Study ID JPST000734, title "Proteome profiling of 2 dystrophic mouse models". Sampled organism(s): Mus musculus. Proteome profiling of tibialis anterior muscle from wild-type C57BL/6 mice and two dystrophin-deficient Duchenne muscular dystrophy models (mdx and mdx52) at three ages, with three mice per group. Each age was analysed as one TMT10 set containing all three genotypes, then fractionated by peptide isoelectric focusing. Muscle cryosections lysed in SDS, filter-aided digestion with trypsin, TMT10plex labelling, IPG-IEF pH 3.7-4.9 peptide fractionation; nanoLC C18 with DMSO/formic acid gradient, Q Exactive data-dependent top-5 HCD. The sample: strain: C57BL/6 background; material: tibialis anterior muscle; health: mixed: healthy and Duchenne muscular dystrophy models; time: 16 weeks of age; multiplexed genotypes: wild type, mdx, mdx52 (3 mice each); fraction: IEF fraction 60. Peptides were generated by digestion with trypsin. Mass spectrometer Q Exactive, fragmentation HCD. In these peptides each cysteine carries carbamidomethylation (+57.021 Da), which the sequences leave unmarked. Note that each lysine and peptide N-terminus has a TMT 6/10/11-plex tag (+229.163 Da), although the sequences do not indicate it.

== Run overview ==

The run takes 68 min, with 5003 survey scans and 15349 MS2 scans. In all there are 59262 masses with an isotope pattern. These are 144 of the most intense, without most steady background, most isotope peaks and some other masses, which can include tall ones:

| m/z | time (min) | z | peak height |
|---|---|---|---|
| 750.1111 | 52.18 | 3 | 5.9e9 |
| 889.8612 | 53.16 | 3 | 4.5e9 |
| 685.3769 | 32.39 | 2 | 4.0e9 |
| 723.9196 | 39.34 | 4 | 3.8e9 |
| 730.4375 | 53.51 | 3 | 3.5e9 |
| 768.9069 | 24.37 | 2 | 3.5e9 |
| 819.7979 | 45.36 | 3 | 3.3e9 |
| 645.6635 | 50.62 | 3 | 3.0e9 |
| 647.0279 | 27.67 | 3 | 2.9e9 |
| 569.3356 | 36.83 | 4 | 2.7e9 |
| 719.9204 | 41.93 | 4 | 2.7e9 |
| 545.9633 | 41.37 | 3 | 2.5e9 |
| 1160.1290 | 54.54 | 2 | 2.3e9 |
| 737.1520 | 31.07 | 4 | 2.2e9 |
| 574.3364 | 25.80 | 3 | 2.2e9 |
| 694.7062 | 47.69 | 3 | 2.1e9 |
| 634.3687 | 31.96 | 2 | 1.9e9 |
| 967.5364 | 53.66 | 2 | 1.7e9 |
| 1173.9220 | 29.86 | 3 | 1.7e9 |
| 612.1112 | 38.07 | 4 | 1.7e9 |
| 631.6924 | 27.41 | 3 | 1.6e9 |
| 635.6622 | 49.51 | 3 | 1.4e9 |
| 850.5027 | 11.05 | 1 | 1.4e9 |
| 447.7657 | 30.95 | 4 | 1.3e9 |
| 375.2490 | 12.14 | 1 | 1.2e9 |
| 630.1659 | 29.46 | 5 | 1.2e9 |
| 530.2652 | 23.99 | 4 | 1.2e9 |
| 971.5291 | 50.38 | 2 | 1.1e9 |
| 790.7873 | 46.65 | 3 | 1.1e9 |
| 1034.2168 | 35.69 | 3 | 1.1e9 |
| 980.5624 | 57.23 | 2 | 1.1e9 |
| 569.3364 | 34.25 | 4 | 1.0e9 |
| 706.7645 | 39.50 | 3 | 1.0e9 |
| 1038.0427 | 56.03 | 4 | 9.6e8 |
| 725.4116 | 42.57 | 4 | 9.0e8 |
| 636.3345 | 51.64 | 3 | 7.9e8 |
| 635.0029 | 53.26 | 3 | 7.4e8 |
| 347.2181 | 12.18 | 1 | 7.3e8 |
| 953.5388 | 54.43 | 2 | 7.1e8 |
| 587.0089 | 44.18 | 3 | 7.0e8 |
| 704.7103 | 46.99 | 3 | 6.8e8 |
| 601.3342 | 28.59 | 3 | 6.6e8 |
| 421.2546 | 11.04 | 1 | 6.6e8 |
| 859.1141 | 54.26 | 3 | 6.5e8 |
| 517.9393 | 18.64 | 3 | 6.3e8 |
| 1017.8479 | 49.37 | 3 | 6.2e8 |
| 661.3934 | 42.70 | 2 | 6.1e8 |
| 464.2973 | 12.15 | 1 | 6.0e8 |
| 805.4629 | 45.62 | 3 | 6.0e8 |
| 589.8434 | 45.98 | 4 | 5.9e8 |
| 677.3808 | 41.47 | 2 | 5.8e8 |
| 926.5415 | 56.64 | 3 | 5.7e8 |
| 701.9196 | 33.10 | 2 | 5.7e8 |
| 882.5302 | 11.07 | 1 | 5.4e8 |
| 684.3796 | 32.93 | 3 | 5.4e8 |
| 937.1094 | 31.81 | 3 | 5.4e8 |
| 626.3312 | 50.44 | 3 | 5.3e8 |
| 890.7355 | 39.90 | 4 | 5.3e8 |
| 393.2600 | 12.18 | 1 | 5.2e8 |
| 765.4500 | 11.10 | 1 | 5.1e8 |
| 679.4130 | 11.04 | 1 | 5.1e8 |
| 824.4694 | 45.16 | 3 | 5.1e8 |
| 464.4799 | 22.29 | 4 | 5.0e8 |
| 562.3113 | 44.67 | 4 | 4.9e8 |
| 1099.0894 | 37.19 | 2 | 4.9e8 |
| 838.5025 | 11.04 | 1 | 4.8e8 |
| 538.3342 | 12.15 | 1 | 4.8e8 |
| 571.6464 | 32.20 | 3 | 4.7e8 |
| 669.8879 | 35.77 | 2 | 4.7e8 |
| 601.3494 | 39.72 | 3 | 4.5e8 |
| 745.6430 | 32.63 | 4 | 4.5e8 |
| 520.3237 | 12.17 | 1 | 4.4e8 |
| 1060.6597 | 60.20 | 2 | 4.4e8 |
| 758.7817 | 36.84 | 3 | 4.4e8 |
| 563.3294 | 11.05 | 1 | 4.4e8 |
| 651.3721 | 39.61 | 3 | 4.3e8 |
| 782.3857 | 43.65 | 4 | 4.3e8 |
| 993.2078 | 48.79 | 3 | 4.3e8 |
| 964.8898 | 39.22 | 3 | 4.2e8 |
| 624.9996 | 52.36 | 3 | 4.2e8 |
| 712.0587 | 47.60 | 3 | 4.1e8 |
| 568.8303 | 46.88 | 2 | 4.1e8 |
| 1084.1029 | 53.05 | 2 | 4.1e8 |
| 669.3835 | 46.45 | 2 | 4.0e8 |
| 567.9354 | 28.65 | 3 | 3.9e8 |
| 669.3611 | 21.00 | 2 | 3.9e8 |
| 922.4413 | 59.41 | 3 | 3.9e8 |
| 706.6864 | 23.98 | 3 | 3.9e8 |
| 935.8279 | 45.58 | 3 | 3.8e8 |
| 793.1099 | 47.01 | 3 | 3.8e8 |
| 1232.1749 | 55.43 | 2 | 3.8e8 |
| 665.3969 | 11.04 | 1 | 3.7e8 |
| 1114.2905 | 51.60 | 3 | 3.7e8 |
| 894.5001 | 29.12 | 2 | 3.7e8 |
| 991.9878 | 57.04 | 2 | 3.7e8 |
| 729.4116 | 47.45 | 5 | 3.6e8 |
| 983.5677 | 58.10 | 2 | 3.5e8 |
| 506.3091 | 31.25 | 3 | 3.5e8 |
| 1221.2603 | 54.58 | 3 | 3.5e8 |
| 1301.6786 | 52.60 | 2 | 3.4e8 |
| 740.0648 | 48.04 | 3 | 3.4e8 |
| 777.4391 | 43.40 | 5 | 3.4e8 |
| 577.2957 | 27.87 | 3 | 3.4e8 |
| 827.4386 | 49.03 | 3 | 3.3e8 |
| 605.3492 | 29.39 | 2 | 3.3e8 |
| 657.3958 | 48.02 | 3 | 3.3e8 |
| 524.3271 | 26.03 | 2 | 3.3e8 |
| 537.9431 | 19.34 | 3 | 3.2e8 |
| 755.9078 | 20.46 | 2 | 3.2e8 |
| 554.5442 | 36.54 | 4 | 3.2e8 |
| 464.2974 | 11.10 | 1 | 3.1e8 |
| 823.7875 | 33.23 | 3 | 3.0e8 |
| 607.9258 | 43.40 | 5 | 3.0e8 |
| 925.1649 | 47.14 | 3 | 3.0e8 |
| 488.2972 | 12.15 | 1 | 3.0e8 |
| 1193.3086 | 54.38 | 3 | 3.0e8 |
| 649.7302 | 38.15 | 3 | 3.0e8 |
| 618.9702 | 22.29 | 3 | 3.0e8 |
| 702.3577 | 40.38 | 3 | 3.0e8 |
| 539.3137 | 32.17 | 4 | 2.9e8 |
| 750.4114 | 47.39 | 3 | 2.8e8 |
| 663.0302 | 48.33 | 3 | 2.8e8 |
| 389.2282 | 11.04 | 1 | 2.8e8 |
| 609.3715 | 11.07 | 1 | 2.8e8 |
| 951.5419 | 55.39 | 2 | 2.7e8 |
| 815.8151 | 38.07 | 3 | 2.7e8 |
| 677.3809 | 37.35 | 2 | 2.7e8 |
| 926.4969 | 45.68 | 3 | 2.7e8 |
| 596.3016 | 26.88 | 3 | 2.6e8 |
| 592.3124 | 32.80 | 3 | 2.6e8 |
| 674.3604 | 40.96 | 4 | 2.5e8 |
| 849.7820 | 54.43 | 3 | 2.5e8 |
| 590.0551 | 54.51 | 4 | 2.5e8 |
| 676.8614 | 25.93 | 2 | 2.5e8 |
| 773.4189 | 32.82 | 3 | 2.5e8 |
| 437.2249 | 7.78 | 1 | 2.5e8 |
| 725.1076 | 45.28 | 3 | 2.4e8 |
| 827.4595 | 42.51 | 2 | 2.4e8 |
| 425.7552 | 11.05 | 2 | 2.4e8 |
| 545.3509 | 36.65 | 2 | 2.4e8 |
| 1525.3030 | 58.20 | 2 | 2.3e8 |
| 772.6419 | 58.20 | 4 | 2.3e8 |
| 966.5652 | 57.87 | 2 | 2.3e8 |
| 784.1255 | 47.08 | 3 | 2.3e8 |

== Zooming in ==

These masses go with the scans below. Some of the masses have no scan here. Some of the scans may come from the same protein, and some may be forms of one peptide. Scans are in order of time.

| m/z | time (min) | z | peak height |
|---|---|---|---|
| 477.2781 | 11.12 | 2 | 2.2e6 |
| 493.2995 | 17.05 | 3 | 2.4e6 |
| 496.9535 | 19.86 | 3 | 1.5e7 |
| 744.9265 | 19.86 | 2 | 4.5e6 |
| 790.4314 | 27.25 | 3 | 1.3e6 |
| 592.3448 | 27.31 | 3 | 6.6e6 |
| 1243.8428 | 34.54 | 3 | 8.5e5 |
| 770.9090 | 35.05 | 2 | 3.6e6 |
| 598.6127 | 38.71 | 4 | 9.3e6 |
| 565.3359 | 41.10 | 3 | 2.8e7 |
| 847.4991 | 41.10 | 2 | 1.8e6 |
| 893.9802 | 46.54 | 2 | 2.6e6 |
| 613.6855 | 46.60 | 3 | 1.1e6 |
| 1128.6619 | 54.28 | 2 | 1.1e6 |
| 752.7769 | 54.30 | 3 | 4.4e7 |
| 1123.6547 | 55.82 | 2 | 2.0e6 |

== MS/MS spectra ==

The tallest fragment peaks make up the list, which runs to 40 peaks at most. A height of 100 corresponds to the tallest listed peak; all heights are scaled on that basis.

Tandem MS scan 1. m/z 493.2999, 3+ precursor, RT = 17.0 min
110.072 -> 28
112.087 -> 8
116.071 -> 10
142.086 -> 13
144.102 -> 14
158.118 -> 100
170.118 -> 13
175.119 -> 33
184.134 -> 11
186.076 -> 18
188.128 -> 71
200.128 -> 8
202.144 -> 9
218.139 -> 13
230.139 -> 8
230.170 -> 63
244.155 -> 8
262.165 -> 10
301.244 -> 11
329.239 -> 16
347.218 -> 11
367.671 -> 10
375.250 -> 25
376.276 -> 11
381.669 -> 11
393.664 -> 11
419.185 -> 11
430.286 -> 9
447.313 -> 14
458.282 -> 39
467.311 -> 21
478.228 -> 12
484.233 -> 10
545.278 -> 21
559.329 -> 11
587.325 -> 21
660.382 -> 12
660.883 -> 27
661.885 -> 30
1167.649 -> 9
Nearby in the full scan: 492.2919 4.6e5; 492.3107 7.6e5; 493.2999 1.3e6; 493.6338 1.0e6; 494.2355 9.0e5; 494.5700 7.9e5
Proposed sequence: AEDKEAK
Conf.: 90%
Protein: Isoform 2 of Aspartyl/asparaginyl beta-hydroxylase (Asph, Q8BSY0-2) (or a close relative)
Identified fragments: intact tag 230.170 | y4 2+ 467.311 | b3 545.278 | y2 447.313 | y1 376.276 | y3-NH3 559.329 | y2-NH3 430.286

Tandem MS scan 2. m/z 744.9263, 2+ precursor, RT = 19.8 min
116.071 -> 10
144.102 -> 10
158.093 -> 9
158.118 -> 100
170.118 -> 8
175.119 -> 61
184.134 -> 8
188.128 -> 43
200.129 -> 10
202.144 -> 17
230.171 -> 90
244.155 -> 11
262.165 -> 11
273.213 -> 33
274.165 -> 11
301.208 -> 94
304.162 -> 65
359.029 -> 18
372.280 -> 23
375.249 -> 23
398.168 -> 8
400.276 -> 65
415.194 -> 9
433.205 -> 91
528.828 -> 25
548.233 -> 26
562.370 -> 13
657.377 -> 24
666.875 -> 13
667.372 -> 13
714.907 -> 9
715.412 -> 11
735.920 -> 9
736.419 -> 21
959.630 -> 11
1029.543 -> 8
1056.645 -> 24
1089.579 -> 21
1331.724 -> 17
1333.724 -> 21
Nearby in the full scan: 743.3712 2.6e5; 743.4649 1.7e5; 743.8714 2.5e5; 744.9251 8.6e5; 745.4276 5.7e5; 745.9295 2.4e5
Proposed sequence: AVPSKN(deam)EER
Conf.: 99%
Protein: Isoform 2 of Aspartyl/asparaginyl beta-hydroxylase (Asph, Q8BSY0-2) (or a close relative)
Identified fragments: b1 301.208 | y3 433.205 | intact tag 230.171 | b2 400.276 | y2 304.162 | y1 175.119 | a1 273.213 | y4 548.233 | b6 2+ 528.828 | b6 1056.645 | internal PSKN(deam) 657.377 | a2 372.280 | y7 1089.579 | parent-NH3 2+ 736.419 | parent-H2O 2+ 735.920 | y3-H2O 415.194 | y1-NH3 158.093

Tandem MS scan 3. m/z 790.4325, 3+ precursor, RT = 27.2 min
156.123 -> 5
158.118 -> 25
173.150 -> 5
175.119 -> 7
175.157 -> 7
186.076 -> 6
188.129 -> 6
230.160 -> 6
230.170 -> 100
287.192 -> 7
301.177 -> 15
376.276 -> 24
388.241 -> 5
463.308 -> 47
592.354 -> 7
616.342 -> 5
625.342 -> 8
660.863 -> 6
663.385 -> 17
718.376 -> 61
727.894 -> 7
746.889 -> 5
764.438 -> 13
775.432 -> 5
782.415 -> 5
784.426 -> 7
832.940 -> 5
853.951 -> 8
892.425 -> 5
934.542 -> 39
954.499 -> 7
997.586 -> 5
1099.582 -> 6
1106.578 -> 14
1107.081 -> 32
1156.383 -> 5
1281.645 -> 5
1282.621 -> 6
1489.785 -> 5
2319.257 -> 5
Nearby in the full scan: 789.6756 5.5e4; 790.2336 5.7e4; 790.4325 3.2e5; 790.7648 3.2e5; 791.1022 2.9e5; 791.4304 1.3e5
Proposed sequence: GTGGSESSKAN(deam)GLTAESK
Conf.: 99%
Protein: SUN domain-containing protein 2 (Sun2, Q8BJS4)
Identified fragments: intact tag 230.170 | b11 2+ 718.376 | y2 463.308 | y7 934.542 | y1 376.276 | y4 663.385 | y5 764.438 | b9 2+ 625.342 | b14 2+ 853.951 | parent-H2O 3+ 784.426 | y3 592.354 | y15-NH3 2+ 954.499 | b1 287.192 | b10 2+ 660.863 | b8 892.425 | b12 2+ 746.889 | b9-H2O 2+ 616.342 | b2 388.241

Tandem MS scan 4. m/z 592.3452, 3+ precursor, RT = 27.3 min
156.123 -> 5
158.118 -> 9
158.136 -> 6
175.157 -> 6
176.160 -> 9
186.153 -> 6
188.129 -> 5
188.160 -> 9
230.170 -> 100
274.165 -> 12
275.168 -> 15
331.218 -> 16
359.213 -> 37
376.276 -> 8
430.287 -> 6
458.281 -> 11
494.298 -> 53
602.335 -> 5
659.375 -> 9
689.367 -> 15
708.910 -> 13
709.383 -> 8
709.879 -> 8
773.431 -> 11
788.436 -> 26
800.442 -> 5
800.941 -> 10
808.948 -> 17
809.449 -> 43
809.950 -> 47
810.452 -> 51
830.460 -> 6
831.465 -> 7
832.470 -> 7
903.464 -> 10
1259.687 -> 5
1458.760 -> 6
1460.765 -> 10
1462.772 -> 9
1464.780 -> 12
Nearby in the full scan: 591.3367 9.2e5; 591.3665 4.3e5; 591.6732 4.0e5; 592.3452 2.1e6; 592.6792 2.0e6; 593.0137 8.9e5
Proposed sequence: EVGKDVSD(-h2o)EK
Conf.: 75%
Alternative assignments: EVGKDVSDE(-h2o)K, 10%; anything else, 15%
Protein: Citrate synthase, mitochondrial (Cs, Q9CZU6)
Identified fragments for the first candidate: intact tag 230.170 | b5 2+ 494.298 | b1 359.213 | y5 788.436 | a1 331.218 | y4 689.367 | y9 2+ 708.910 | b2 458.281 | y6 903.464 | y8 2+ 659.375 | y1 376.276 | a2 430.287 | y3 602.335

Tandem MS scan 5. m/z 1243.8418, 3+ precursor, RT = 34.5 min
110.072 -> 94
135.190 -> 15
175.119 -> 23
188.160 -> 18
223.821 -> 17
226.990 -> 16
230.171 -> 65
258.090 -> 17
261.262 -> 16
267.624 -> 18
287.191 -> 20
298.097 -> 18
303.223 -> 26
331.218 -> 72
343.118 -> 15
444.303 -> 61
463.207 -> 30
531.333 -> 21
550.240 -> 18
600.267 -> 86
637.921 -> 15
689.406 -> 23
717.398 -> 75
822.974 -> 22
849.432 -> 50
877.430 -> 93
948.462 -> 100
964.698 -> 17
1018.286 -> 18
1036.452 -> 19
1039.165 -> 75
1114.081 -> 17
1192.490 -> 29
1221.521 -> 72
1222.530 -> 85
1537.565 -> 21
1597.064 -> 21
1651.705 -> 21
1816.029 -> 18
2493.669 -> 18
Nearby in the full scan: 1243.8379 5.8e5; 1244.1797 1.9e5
Proposed sequence: TLSGECAPCDCN(deam)GNSHECLDGSGFCLHCQR with an M+1 precursor
Conf.: 50%
Alternative assignments: TLSGECAPCDCNGNSHECLDGSGFCLHCQR with an M+2 precursor, 30%; TLSGECAPCDCNGN(deam)SHECLDGSGFCLHCQR with an M+1 precursor, 10%
Protein: Laminin subunit alpha-4 (Lama4, P97927)
Identified fragments for the first candidate: b7 948.462 | imm(H) 110.072 | b6 877.430 | y4 600.267 | y10 isotope 1222.530 | b5 717.398 | b1 331.218 | y10 1221.521 | intact tag 230.171 | b2 444.303 | a6 849.432 | y3 463.207 | a1 303.223 | a5 689.406 | y1 175.119 | b3 531.333 | internal HC 298.097 | internal PC 258.090

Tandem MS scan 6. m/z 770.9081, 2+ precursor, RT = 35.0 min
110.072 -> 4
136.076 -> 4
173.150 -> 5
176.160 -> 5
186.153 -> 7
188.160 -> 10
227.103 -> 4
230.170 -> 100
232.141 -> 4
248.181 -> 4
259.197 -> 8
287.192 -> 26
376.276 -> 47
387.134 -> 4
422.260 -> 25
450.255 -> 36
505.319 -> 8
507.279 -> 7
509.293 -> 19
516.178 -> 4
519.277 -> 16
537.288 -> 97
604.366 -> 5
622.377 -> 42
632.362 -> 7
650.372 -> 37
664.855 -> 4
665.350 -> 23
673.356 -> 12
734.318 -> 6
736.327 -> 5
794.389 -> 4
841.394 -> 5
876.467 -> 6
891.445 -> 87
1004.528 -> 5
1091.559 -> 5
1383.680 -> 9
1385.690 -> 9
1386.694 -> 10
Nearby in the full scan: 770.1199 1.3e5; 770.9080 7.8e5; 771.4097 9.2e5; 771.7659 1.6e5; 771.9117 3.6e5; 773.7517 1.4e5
Proposed sequence: GYSIPECQ(deam)K
Conf.: 99%
Protein: Citrate synthase, mitochondrial (Cs, Q9CZU6)
Identified fragments: intact tag 230.170 | b3 537.288 | y5 891.445 | y1 376.276 | a4 622.377 | b4 650.372 | b2 450.255 | b1 287.192 | a2 422.260 | y3 665.350 | a3 509.293 | b3-H2O 519.277 | y2 505.319 | a1 259.197 | b4-H2O 632.362 | b6 876.467 | y7 1091.559 | y6 1004.528 | internal PEC 387.134 | y4 794.389 | internal PE 227.103 | internal PECQ(deam) 516.178 | imm(Y) 136.076

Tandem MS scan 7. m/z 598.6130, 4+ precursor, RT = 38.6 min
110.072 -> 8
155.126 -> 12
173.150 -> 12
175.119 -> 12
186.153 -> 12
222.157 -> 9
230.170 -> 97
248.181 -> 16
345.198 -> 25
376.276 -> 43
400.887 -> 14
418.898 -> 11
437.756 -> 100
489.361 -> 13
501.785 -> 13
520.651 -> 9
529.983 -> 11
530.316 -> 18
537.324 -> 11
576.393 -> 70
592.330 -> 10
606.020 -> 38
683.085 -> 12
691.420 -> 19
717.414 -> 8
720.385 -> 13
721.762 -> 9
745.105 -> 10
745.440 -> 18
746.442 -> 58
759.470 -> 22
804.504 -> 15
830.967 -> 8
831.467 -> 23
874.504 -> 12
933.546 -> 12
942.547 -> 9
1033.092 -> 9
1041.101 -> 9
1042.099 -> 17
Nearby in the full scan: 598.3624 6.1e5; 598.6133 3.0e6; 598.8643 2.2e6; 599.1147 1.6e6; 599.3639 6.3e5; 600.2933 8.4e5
Proposed sequence: DKGDAGVKELDSLK
Conf.: 99%
Protein: D-beta-hydroxybutyrate dehydrogenase, mitochondrial (Bdh1, Q80XN0)
Identified fragments: b4 2+ 437.756 | intact tag 230.170 | y3 576.393 | y1 376.276 | b11 3+ 606.020 | b1 345.198 | b3 759.470 | y4 691.420 | internal KGD 530.316 | y5 804.504 | y2 489.361 | b6 2+ 501.785 | b4 874.504 | y6 933.546 | y13 3+ 683.085 | b9 3+ 529.983

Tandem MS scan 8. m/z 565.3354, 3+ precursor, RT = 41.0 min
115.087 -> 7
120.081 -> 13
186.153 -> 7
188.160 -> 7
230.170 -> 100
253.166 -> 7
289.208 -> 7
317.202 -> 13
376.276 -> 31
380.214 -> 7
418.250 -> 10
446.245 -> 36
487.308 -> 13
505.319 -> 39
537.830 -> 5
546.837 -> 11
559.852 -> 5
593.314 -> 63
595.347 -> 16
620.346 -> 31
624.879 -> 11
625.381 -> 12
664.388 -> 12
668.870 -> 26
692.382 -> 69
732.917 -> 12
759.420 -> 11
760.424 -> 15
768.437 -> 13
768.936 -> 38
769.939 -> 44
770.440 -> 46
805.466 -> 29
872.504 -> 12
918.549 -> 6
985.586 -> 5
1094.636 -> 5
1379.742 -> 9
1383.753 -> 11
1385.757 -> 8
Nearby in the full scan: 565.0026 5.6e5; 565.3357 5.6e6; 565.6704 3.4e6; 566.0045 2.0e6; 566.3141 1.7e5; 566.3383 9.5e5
Proposed sequence: SEFVILRDEK
Conf.: 99%
Protein: Tyrosine--tRNA ligase, cytoplasmic (Yars1, Q91WQ3)
Identified fragments: intact tag 230.170 | b4 692.382 | b3 593.314 | y2 505.319 | b2 446.245 | y3 620.346 | y1 376.276 | b5 805.466 | b8 2+ 595.347 | y2-H2O 487.308 | b1 317.202 | imm(F) 120.081 | y5-NH3 872.504 | a4 664.388 | y8 2+ isotope 625.381 | y4-NH3 759.420 | y8 2+ 624.879 | a2 418.250 | y2 2+ 253.166 | a1 289.208 | y4-NH3 2+ 380.214 | b6 918.549 | y6-NH3 985.586 | b7 2+ 537.830

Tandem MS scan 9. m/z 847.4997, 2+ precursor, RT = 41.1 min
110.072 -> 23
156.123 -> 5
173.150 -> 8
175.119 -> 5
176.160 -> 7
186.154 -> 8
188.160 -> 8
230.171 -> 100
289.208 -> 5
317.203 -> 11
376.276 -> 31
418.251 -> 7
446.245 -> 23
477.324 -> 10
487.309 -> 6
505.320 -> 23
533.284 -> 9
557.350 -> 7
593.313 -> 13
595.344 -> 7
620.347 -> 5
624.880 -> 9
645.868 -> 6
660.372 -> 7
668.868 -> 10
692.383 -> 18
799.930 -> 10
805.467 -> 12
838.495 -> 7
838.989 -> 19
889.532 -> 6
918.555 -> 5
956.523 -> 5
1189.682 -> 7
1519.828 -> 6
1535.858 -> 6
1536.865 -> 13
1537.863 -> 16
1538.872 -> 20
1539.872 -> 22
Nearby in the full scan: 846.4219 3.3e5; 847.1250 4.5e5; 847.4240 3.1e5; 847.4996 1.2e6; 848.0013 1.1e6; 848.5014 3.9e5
Same neutral mass as scan 8, at another charge and at about the same time. The peaks in common include scan 8's b4, b5, b6, b8 2+, y1, y2, y3 and y8 2+.
Proposed sequence: SEFVILRDEK
Conf.: 99%
Protein: Tyrosine--tRNA ligase, cytoplasmic (Yars1, Q91WQ3)
Identified fragments: intact tag 230.171 | y1 376.276 | y2 505.320 | b2 446.245 | parent-NH3 2+ 838.989 | b4 692.383 | b3 593.313 | b5 805.467 | b1 317.203 | y8 2+ 624.880 | parent-H2O 2+ 838.495 | b8 2+ 595.344 | a2 418.251 | b8 1189.682 | y5 889.532 | y2-H2O 487.309 | y3 620.347 | a1 289.208 | b6 918.555

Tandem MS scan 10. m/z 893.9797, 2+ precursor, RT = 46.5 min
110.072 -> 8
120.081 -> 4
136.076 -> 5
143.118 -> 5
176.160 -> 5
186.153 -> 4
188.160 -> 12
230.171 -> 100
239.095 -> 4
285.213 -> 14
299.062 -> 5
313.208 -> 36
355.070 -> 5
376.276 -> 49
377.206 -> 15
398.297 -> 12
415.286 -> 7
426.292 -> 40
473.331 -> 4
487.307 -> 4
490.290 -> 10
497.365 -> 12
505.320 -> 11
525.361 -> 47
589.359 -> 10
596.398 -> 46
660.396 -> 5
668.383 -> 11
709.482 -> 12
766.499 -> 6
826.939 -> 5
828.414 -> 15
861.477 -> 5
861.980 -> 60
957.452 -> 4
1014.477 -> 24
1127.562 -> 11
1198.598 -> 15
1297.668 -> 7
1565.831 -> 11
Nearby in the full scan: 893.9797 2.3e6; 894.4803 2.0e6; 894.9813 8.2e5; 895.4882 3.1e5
Proposed sequence: M(ox)LVALGECYEK
Conf.: 99%
Protein: Cell division cycle protein 23 homolog (Cdc23, Q8BGZ4)
Identified fragments: intact tag 230.171 | parent-CH4SO 2+ 861.980 | y1 376.276 | b3-CH4SO 525.361 | b4-CH4SO 596.398 | b2-CH4SO 426.292 | y6 1014.477 | b1 377.206 | y8 1198.598 | y4 828.414 | b5-CH4SO 709.482 | y3 668.383 | y2 505.320 | y7 1127.562 | b2 490.290 | b3 589.359 | y9 1297.668 | b6-CH4SO 766.499 | imm(Y) 136.076 | b4 660.396 | y2-H2O 487.307 | y5 957.452

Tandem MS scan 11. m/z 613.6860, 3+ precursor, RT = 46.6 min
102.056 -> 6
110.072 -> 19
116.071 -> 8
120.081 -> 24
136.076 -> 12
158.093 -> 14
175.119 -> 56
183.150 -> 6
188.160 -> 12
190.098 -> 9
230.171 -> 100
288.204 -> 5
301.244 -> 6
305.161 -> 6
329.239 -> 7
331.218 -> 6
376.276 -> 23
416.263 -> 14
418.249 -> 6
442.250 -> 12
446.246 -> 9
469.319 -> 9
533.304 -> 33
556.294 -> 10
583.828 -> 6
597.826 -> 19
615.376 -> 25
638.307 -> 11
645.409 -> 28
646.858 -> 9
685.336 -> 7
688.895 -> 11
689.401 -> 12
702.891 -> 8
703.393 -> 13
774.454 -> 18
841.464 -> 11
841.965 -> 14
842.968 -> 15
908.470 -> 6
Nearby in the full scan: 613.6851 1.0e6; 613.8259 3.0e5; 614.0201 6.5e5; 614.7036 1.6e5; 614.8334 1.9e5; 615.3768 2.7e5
Proposed sequence: SEFKDEPLLFR
Conf.: 99%
Protein: Phosphatidylinositol 3,4,5-trisphosphate-dependent Rac exchanger 2 protein (Prex2, Q3LAC4)
Identified fragments: intact tag 230.171 | y1 175.119 | b5 2+ 533.304 | y5 645.409 | imm(F) 120.081 | b6 2+ 597.826 | y6 774.454 | y1-NH3 158.093 | b8 2+ isotope 703.393 | y9-NH3 2+ isotope 689.401 | y9-NH3 2+ 688.895 | b2 446.246 | b8 2+ 702.891 | imm(E) 102.056 | y2-NH3 305.161 | a2 418.249

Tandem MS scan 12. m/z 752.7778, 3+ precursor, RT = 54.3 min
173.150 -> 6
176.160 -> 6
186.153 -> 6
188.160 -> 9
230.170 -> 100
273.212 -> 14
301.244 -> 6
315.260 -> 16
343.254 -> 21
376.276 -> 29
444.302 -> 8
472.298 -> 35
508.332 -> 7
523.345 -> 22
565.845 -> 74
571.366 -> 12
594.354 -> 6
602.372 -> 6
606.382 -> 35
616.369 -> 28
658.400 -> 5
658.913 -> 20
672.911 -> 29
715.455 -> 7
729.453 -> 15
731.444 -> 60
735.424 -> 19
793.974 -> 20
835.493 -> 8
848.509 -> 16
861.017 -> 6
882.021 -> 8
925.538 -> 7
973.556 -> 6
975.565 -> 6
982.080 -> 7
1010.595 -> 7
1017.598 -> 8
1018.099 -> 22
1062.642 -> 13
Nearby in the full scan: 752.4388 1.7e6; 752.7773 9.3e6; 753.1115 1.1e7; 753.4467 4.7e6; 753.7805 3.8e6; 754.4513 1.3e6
Proposed sequence: LEVSKDTLLEM(ox)FK
Conf.: 99%
Protein: Threonine--tRNA ligase 2, cytoplasmic (Tars3, Q8BLY2)
Identified fragments: intact tag 230.170 | b6 2+ 565.845 | parent-CH4SO 3+ 731.444 | b2 472.298 | y3-CH4SO 606.382 | y1 376.276 | b8 2+ 672.911 | b7 2+ 616.369 | y2 523.345 | b1 343.254 | b10 2+ 793.974 | y4-CH4SO 735.424 | a1 315.260 | y5-CH4SO 848.509 | b9 2+ 729.453 | y7-CH4SO 1062.642 | b3 571.366 | a2 444.302 | b5 2+ 508.332 | b4 658.400

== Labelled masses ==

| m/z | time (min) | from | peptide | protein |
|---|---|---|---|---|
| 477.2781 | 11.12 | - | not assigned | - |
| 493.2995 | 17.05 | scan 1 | AEDKEAK | Asph (or a close relative) |
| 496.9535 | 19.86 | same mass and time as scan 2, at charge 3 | AVPSKN(deam)EER | Asph (or a close relative) |
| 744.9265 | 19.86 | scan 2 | AVPSKN(deam)EER | Asph (or a close relative) |
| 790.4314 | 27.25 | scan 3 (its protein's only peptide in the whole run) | GTGGSESSKAN(deam)GLTAESK | Sun2 (rests on one peptide) |
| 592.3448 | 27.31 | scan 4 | EVGKDVSD(-h2o)EK (site uncertain) | Cs |
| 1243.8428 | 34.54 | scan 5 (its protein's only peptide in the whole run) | TLSGECAPCDCN(deam)GNSHECLDGSGFCLHCQR with an M+1 precursor (uncertain) | Lama4 (rests on one peptide) |
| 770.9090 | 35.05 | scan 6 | GYSIPECQ(deam)K | Cs |
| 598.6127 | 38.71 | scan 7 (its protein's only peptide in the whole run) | DKGDAGVKELDSLK | Bdh1 (rests on one peptide) |
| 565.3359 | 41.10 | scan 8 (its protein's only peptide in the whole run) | SEFVILRDEK | Yars1 (rests on one peptide) |
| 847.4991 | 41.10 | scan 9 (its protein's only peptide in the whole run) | SEFVILRDEK | Yars1 (rests on one peptide) |
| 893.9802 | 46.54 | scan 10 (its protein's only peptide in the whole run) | M(ox)LVALGECYEK | Cdc23 (rests on one peptide) |
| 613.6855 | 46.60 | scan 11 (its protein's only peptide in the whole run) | SEFKDEPLLFR | Prex2 (rests on one peptide) |
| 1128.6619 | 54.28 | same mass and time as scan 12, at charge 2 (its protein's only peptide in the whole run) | LEVSKDTLLEM(ox)FK | Tars3 (rests on one peptide) |
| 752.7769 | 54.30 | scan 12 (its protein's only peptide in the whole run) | LEVSKDTLLEM(ox)FK | Tars3 (rests on one peptide) |
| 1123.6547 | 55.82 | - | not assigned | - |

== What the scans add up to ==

- Scans 1 and 2: 2 peptides of Isoform 2 of Aspartyl/asparaginyl beta-hydroxylase (Asph, Q8BSY0-2). These scans cover residues 2-8 and 108-116 of its 207 residues. Each could also come from a close relative.
- Scans 4 and 6: 2 peptides of Citrate synthase, mitochondrial (Cs, Q9CZU6). These scans cover residues 95-103 and 318-327 of its 464 residues.